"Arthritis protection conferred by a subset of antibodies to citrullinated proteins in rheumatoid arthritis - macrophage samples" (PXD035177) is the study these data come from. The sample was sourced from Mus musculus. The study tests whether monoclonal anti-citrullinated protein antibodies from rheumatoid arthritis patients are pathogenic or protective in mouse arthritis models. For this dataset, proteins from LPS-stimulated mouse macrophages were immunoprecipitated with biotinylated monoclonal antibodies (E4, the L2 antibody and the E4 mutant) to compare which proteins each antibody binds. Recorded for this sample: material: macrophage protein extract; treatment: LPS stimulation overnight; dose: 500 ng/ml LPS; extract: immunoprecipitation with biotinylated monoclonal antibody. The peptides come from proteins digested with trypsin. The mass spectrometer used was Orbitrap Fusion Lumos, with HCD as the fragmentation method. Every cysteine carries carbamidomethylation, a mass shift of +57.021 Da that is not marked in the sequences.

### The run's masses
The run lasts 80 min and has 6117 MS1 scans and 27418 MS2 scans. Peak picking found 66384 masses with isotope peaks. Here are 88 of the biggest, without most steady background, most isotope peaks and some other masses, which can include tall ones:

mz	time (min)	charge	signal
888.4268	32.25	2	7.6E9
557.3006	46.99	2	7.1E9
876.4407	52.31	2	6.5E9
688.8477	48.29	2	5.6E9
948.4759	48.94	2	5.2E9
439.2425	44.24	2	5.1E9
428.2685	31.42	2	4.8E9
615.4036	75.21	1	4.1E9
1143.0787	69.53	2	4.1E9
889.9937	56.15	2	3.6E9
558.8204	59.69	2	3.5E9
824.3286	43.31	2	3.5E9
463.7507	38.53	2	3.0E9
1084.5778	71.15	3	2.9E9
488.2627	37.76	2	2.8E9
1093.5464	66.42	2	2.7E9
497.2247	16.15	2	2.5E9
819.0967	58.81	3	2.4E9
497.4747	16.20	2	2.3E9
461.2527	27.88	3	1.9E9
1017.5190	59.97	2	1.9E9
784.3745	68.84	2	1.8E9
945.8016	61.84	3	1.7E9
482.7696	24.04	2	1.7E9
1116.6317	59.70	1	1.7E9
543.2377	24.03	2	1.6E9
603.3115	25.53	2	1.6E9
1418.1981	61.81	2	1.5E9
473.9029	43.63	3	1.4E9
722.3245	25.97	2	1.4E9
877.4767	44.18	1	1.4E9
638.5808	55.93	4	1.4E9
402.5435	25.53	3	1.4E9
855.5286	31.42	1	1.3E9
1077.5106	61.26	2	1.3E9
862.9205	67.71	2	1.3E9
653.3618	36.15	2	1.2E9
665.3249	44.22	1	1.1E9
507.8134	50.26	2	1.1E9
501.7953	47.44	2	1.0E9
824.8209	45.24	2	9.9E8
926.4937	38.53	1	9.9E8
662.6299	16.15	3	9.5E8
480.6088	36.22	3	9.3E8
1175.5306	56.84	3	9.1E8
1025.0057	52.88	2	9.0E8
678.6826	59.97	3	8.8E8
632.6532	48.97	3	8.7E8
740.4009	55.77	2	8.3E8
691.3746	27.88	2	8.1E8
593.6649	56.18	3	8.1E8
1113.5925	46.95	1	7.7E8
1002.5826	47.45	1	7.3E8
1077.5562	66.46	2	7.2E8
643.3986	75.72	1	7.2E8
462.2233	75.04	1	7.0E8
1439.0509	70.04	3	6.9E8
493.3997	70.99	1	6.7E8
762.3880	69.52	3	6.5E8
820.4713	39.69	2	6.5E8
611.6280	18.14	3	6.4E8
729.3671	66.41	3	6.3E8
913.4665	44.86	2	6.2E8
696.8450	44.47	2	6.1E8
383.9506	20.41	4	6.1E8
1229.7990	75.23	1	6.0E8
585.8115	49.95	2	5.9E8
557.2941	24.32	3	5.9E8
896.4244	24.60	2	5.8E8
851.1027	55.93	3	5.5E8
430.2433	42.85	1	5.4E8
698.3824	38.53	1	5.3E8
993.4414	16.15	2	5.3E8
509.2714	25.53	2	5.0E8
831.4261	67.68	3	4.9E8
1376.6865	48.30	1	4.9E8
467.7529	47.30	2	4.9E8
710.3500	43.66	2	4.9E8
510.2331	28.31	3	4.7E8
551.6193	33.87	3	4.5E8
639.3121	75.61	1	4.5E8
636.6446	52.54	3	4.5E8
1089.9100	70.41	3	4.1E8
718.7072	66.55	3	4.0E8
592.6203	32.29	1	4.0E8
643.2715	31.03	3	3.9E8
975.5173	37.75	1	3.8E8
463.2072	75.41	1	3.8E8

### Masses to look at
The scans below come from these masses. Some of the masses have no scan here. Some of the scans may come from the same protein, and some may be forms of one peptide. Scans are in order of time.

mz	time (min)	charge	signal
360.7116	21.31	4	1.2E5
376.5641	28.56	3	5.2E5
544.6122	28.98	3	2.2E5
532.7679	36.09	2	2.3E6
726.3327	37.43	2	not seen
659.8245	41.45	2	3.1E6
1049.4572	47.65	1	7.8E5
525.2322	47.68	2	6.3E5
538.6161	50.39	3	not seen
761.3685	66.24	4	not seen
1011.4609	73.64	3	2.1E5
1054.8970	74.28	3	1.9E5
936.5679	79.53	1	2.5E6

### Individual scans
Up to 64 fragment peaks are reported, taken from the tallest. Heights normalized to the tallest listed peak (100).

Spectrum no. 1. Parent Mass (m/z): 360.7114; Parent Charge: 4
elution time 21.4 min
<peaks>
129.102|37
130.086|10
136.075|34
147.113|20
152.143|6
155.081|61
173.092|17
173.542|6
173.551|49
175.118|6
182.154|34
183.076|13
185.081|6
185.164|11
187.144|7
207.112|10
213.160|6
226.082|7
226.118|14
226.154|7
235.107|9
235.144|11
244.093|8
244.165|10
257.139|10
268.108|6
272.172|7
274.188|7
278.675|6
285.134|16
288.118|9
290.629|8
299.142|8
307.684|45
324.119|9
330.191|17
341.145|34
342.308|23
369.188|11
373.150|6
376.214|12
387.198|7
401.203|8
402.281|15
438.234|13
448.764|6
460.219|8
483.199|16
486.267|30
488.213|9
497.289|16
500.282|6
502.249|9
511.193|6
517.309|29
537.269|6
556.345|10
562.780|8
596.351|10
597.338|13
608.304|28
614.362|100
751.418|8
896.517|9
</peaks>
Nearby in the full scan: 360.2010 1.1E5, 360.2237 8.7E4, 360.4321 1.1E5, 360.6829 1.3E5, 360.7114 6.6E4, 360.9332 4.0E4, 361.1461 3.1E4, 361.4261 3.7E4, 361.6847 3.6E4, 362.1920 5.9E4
Potential peptides:
#1 IVYAPPKDPSKPK (0.90)
Identified fragments: [(129.102, "y1-H2O"), (130.086, "y1-NH3"), (136.075, "Y immonium"), (147.113, "y1"), (185.164, "a2"), (213.160, "b2"), (226.154, "y2-H2O"), (244.165, "y2"), (278.675, "y5^2"), (448.764, "y8^2"), (497.289, "y9^2"), (556.345, "y5"), (896.517, "y8")]
Probable second peptide in the scan: EAPQDFHPDRVK/4 at m/z 360.43, with y3 402.281, y4 517.309, y5 614.362, y6 751.418

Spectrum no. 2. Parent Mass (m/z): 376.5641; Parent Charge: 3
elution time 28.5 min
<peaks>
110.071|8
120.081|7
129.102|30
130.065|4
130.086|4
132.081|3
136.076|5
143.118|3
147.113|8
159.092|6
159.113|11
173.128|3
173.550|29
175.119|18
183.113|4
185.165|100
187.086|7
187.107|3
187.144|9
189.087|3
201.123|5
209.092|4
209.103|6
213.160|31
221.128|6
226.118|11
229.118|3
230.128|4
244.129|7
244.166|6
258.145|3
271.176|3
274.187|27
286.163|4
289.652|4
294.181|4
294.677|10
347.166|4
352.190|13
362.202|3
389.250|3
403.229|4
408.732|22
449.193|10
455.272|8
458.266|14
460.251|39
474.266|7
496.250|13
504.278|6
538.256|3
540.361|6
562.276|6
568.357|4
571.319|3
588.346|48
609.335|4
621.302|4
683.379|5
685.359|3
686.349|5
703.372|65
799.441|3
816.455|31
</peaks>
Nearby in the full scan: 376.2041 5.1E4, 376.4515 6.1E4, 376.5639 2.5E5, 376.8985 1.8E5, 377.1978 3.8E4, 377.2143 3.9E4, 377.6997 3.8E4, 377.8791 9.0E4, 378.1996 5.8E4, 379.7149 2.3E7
Potential peptides:
#1 VIVLDKGEVR (0.99)
Identified fragments: [(175.119, "y1"), (185.165, "a2"), (201.123, "int LD-CO"), (213.160, "b2"), (229.118, "int LD"), (244.129, "int DK"), (274.187, "y2"), (286.163, "y5-NH3^2"), (294.677, "y5^2"), (352.190, "y6^2"), (403.229, "y3"), (408.732, "y7^2"), (458.266, "y8^2"), (460.251, "y4"), (571.319, "y5-NH3"), (588.346, "y5"), (685.359, "y6-H2O"), (686.349, "y6-NH3"), (703.372, "y6"), (816.455, "y7")]

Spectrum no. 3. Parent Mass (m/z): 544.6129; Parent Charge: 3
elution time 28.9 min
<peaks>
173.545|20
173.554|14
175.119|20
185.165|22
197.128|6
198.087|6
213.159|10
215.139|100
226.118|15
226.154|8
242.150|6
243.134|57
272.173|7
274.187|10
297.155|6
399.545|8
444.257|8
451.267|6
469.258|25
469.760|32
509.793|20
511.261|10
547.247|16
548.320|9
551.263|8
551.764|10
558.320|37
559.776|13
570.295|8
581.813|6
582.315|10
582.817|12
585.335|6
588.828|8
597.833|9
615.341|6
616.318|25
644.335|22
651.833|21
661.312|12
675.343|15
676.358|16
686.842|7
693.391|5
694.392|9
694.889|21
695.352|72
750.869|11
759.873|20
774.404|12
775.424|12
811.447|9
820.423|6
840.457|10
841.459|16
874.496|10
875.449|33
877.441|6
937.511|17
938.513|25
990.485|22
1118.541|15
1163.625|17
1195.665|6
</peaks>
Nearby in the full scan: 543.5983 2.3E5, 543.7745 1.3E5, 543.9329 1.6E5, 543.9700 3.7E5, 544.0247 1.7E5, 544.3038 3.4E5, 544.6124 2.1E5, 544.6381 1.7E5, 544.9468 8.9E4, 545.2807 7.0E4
Potential peptides:
#1 LESALQDTVKEQDR (0.99)
Identified fragments: [(175.119, "y1"), (215.139, "a2"), (242.150, "int LQ"), (243.134, "b2"), (547.247, "y4"), (551.263, "y9-NH3^2"), (551.764, "y9-NH3^2 M+1"), (559.776, "y9^2"), (616.318, "y10^2"), (651.833, "y11^2"), (675.343, "y5"), (686.842, "y12-NH3^2"), (695.352, "y12^2"), (750.869, "y13-H2O^2"), (759.873, "y13^2"), (774.404, "y6"), (875.449, "y7"), (990.485, "y8"), (1118.541, "y9")]

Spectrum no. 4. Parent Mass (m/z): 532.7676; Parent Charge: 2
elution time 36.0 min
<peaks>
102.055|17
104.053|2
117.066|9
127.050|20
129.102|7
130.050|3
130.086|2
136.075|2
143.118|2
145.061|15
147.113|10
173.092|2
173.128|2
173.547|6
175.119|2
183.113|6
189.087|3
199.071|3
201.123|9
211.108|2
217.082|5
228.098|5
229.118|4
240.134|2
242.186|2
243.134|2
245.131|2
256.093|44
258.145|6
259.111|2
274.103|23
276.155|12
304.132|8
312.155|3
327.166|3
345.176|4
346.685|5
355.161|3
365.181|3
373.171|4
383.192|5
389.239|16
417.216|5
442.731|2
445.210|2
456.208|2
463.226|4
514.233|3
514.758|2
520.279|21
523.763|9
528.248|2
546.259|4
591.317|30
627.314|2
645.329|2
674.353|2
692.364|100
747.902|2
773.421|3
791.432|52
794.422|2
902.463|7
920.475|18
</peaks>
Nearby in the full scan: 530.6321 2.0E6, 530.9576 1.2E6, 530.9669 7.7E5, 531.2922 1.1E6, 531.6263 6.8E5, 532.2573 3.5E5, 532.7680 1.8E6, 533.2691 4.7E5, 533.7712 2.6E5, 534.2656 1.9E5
Potential peptides:
#1 GSEVTAMLEK (0.99)
Identified fragments: [(102.055, "E immonium"), (104.053, "M immonium"), (117.066, "a2"), (127.050, "b2-H2O"), (129.102, "y1-H2O"), (130.086, "y1-NH3"), (145.061, "b2"), (147.113, "y1"), (173.092, "int TA"), (173.128, "int VT-CO"), (183.113, "int VT-H2O"), (189.087, "int SE-CO"), (199.071, "int SE-H2O"), (201.123, "int VT"), (211.108, "int EV-H2O"), (217.082, "int SE"), (229.118, "int EV"), (243.134, "int LE"), (245.131, "int ML"), (256.093, "b3-H2O"), (258.145, "y2-H2O"), (274.103, "b3"), (276.155, "y2"), (304.132, "int TAM"), (345.176, "a4"), (346.685, "y6^2"), (355.161, "b4-H2O"), (373.171, "b4"), (389.239, "y3"), (417.216, "int TAML"), (445.210, "int AMLE"), (456.208, "b5-H2O"), (520.279, "y4"), (523.763, "precursor-H2O^2"), (591.317, "y5"), (674.353, "y6-H2O"), (692.364, "y6"), (773.421, "y7-H2O"), (791.432, "y7"), (902.463, "y8-H2O"), (920.475, "y8")]

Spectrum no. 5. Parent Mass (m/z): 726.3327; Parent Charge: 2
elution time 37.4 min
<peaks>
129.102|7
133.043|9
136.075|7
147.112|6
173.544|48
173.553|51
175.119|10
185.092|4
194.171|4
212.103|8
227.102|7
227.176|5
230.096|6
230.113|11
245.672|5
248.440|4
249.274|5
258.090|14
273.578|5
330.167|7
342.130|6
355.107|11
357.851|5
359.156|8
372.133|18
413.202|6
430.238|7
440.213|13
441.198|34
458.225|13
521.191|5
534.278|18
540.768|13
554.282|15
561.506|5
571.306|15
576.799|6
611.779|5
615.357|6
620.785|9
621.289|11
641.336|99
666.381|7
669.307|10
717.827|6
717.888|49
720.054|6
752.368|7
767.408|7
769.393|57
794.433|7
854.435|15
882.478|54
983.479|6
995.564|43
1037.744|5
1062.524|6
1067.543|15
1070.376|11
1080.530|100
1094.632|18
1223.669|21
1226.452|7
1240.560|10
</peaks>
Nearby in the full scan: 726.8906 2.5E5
Potential peptides:
#1 NPCPESSASFLSR (0.99)
Identified fragments: [(133.043, "C(cam) immonium"), (175.119, "y1"), (212.103, "b2"), (355.107, "b3-NH3"), (372.133, "b3"), (540.768, "y10^2"), (611.779, "y11-H2O^2"), (620.785, "y11^2"), (621.289, "y11^2 M+1"), (669.307, "y12^2"), (717.827, "precursor-NH3^2"), (767.408, "y7"), (854.435, "y8"), (983.479, "y9"), (1062.524, "y10-H2O"), (1080.530, "y10"), (1240.560, "y11")]

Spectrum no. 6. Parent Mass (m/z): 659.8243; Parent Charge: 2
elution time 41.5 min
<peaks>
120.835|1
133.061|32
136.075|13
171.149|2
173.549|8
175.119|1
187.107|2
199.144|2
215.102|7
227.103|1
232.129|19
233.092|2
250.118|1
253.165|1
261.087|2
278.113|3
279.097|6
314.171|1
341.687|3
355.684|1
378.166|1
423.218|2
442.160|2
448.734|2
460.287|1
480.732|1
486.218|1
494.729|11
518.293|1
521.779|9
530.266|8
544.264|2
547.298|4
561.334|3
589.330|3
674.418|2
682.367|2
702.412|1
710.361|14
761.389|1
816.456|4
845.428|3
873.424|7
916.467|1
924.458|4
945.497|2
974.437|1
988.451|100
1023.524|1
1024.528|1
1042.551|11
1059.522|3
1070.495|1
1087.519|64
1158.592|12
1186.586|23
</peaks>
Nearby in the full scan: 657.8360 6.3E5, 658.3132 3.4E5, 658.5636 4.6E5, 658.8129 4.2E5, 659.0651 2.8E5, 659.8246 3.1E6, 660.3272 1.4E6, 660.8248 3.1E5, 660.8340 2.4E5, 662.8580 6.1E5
Potential peptides:
#1 LRNYYYDVVN (0.99)
Identified fragments: [(133.061, "y1"), (136.075, "Y immonium"), (171.149, "int VV-CO"), (199.144, "int VV"), (215.102, "y2-NH3"), (232.129, "y2"), (253.165, "b2-NH3"), (279.097, "int YD"), (314.171, "y3-NH3"), (355.684, "b5^2"), (378.166, "int YDV"), (442.160, "int YYD"), (486.218, "b7-NH3^2"), (494.729, "b7^2"), (530.266, "b4-NH3"), (544.264, "b8^2"), (547.298, "b4"), (682.367, "a5"), (710.361, "b5"), (845.428, "a6"), (873.424, "b6"), (988.451, "b7"), (1059.522, "a8"), (1070.495, "b8-NH3"), (1087.519, "b8"), (1158.592, "a9"), (1186.586, "b9")]
Probable second peptide in the scan: YNPENLATLER/2 at m/z 660.33, with y1 175.119, b2 278.113, y4 518.293, y5 589.330, y6 702.412, y7 816.456, y8 945.497, y9 1042.551

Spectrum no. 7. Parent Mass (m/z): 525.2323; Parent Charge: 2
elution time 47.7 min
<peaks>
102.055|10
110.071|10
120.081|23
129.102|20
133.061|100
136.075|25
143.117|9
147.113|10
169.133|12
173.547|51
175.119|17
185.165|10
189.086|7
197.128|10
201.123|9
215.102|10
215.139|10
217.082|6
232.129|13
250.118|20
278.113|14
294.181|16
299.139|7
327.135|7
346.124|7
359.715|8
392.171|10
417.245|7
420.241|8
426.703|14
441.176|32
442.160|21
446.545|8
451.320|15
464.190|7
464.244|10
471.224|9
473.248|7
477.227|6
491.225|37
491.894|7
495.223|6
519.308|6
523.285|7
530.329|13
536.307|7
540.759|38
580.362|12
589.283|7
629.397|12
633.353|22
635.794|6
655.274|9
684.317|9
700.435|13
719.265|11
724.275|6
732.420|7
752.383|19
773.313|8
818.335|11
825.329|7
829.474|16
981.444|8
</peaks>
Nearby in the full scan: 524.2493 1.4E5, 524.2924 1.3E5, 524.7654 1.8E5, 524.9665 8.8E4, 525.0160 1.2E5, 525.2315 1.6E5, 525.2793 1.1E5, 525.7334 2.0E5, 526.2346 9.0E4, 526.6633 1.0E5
Relative to scan 6, the neutral mass is about 269.18 Da lighter. Shared peaks include that scan's y1 and y2. Moved by the same mass: that scan's b4 to 278.113 (b2 here), b5 to 441.176 (b3 here), b7 to 719.265 (b5 here), b8 to 818.335 (b6 here).
Potential peptides:
#1 NYYYDVVN (0.98)
Identified fragments: [(133.061, "y1"), (136.075, "Y immonium"), (215.102, "y2-NH3"), (232.129, "y2"), (250.118, "a2"), (278.113, "b2"), (441.176, "b3"), (442.160, "int YYD"), (719.265, "b5"), (818.335, "b6")]
Probable second peptide in the scan: KGGKEFVEAVLELR/3 at m/z 525.63, with y1 175.119, y3 417.245, y4 530.329, y5 629.397, y6 700.435, y7 829.474

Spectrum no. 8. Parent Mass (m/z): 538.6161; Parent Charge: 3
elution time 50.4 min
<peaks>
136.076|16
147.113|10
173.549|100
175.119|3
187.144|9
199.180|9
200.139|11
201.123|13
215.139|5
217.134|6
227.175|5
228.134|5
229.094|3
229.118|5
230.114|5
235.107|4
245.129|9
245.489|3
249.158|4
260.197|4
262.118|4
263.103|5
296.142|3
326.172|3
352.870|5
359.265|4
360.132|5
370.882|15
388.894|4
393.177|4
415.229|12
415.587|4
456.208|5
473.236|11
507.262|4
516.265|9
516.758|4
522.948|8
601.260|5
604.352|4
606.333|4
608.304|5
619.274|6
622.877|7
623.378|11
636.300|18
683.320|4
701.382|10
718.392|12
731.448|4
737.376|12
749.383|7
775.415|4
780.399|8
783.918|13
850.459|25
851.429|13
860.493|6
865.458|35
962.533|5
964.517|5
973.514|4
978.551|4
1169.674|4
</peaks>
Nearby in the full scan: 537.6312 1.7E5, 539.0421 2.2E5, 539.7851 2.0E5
Potential peptides:
#1 DKTQYIFNNMVLK (0.99)
Identified fragments: [(136.076, "Y immonium"), (147.113, "y1"), (260.197, "y2"), (359.265, "y3"), (360.132, "int NNM"), (393.177, "int TQY"), (456.208, "b4-NH3"), (473.236, "b4"), (604.352, "y5"), (608.304, "a5"), (619.274, "b5-NH3"), (636.300, "b5"), (718.392, "y6"), (749.383, "b6"), (865.458, "y7"), (978.551, "y8")]

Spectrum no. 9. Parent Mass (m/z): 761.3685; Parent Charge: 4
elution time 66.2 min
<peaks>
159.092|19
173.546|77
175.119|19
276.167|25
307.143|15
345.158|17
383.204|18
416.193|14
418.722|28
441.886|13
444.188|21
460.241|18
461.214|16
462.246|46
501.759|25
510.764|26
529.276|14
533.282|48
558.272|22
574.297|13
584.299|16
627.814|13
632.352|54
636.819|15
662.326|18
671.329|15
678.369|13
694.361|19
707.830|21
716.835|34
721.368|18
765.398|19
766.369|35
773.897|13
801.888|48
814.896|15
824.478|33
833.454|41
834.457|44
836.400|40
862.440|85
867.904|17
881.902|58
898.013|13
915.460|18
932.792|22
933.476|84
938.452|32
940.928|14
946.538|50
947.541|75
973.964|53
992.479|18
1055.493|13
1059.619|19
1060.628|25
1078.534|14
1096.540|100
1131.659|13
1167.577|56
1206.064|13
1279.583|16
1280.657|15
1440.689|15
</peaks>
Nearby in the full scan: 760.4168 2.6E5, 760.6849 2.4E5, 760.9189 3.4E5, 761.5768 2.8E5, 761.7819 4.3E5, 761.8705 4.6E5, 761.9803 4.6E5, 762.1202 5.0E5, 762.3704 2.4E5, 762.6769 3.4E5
Potential peptides:
#1 TRDHAIAATTFSCVACLAYATEVAWTR (0.99)
Identified fragments: [(159.092, "W immonium"), (175.119, "y1"), (276.167, "y2"), (345.158, "int ACL"), (383.204, "b7^2"), (416.193, "int ACLA"), (418.722, "b8^2"), (460.241, "b9-H2O^2"), (462.246, "y3"), (510.764, "b10-H2O^2"), (533.282, "y4"), (627.814, "b12-H2O^2"), (632.352, "y5"), (636.819, "b12^2"), (694.361, "b6"), (707.830, "b13-H2O^2"), (716.835, "b13^2"), (765.398, "b7"), (766.369, "b14^2"), (801.888, "b15^2"), (862.440, "y7"), (881.902, "b16^2"), (915.460, "y8-H2O"), (933.476, "y8"), (938.452, "b17^2"), (973.964, "b18^2"), (1055.493, "b19^2"), (1078.534, "y9-H2O"), (1096.540, "y9"), (1167.577, "y10"), (1206.064, "b22^2"), (1280.657, "y11"), (1440.689, "y12")]

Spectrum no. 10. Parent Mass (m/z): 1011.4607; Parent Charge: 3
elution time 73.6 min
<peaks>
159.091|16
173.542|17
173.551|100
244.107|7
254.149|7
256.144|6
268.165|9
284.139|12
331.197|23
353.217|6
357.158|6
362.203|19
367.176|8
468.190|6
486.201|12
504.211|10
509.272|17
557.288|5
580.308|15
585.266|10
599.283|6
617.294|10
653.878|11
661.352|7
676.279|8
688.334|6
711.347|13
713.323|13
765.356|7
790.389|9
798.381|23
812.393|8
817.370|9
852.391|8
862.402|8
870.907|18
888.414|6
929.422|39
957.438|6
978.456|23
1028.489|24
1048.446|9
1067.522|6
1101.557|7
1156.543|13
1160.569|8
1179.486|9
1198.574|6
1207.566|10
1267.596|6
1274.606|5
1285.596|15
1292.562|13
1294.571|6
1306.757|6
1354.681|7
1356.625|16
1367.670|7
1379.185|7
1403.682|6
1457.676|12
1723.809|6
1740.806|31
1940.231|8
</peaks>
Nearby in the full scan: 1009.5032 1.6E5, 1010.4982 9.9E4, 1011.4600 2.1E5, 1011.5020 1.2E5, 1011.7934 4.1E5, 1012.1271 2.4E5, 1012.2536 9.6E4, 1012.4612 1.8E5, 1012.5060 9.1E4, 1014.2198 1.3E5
Potential peptides:
#1 EAMTAIAEACMLPWTAEQVMSMAFSQK (0.99)
Identified fragments: [(159.091, "W immonium"), (256.144, "int PW-CO"), (284.139, "int PW"), (362.203, "y3"), (486.201, "b5-H2O"), (504.211, "b5"), (509.272, "y4"), (580.308, "y5"), (585.266, "int PWTAE"), (599.283, "b6-H2O"), (617.294, "b6"), (688.334, "b7"), (711.347, "y6"), (713.323, "int PWTAEQ"), (798.381, "y7"), (817.370, "b8"), (862.402, "y15-NH3^2"), (870.907, "y15^2"), (888.414, "b9"), (929.422, "y8"), (1028.489, "y9"), (1048.446, "b10"), (1156.543, "y10"), (1179.486, "b11"), (1285.596, "y11"), (1292.562, "b12"), (1356.625, "y12"), (1457.676, "y13"), (1740.806, "y15")]

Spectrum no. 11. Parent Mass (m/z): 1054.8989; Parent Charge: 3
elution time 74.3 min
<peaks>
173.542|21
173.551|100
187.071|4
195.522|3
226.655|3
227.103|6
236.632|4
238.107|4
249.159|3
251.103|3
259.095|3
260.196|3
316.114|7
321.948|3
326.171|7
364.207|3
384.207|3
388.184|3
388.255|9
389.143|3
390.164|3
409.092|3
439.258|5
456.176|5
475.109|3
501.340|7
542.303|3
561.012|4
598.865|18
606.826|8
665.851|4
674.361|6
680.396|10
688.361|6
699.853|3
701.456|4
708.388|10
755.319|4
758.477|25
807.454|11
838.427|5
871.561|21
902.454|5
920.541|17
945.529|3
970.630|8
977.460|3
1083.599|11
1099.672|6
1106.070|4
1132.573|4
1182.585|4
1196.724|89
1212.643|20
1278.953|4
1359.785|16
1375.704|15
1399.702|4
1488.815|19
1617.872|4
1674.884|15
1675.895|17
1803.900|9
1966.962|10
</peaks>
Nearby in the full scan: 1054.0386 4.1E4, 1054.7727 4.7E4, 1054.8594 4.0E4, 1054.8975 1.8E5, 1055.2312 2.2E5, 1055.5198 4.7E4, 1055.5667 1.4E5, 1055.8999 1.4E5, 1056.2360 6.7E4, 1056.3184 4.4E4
Potential peptides:
#1 LMGHLGVVLYEYLGEEYPEVLGSILGALK (0.99)
Identified fragments: [(187.071, "int GE"), (227.103, "int PE"), (259.095, "int EE"), (260.196, "y2"), (316.114, "int GEE"), (326.171, "int PEV"), (388.255, "y4"), (390.164, "int EYP"), (439.258, "int PEVL"), (456.176, "int YEY"), (501.340, "y5"), (542.303, "b10^2"), (598.865, "y12^2"), (606.826, "b11^2"), (680.396, "y13^2"), (688.361, "b12^2"), (701.456, "y7"), (708.388, "b7"), (758.477, "y8"), (807.454, "b8"), (871.561, "y9"), (902.454, "b16^2"), (920.541, "b9"), (970.630, "y10"), (1083.599, "b10"), (1099.672, "y11"), (1196.724, "y12"), (1212.643, "b11"), (1359.785, "y13"), (1375.704, "b12"), (1617.872, "y15"), (1803.900, "b16"), (1966.962, "b17")]

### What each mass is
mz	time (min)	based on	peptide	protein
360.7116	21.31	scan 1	IVYAPPKDPSKPK	Abcc1
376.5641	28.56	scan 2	VIVLDKGEVR	Abcc1
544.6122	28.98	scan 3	LESALQDTVKEQDR	Ikbkb
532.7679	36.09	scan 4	GSEVTAMLEK	Syk
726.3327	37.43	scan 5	NPCPESSASFLSR	Abcc1
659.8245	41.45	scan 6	LRNYYYDVVN	Syk
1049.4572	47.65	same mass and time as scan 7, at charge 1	NYYYDVVN	Syk
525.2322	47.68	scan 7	NYYYDVVN	Syk
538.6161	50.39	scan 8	DKTQYIFNNMVLK	Man2a1
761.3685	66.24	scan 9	TRDHAIAATTFSCVACLAYATEVAWTR	Myadm
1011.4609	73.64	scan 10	EAMTAIAEACMLPWTAEQVMSMAFSQK	Ckap5
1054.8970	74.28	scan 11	LMGHLGVVLYEYLGEEYPEVLGSILGALK	Sf3b1
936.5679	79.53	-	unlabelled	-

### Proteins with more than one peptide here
- Scans 1, 2 and 5: 3 peptides of Multidrug resistance-associated protein 1 (Abcc1, O35379). These scans cover residues 206-218, 275-287 and 1494-1503 of its 1528 residues.
- Scans 4, 6 and 7: 3 peptides of Tyrosine-protein kinase SYK (Syk, P48025). These scans cover residues 572-581 and 620-629 of its 629 residues.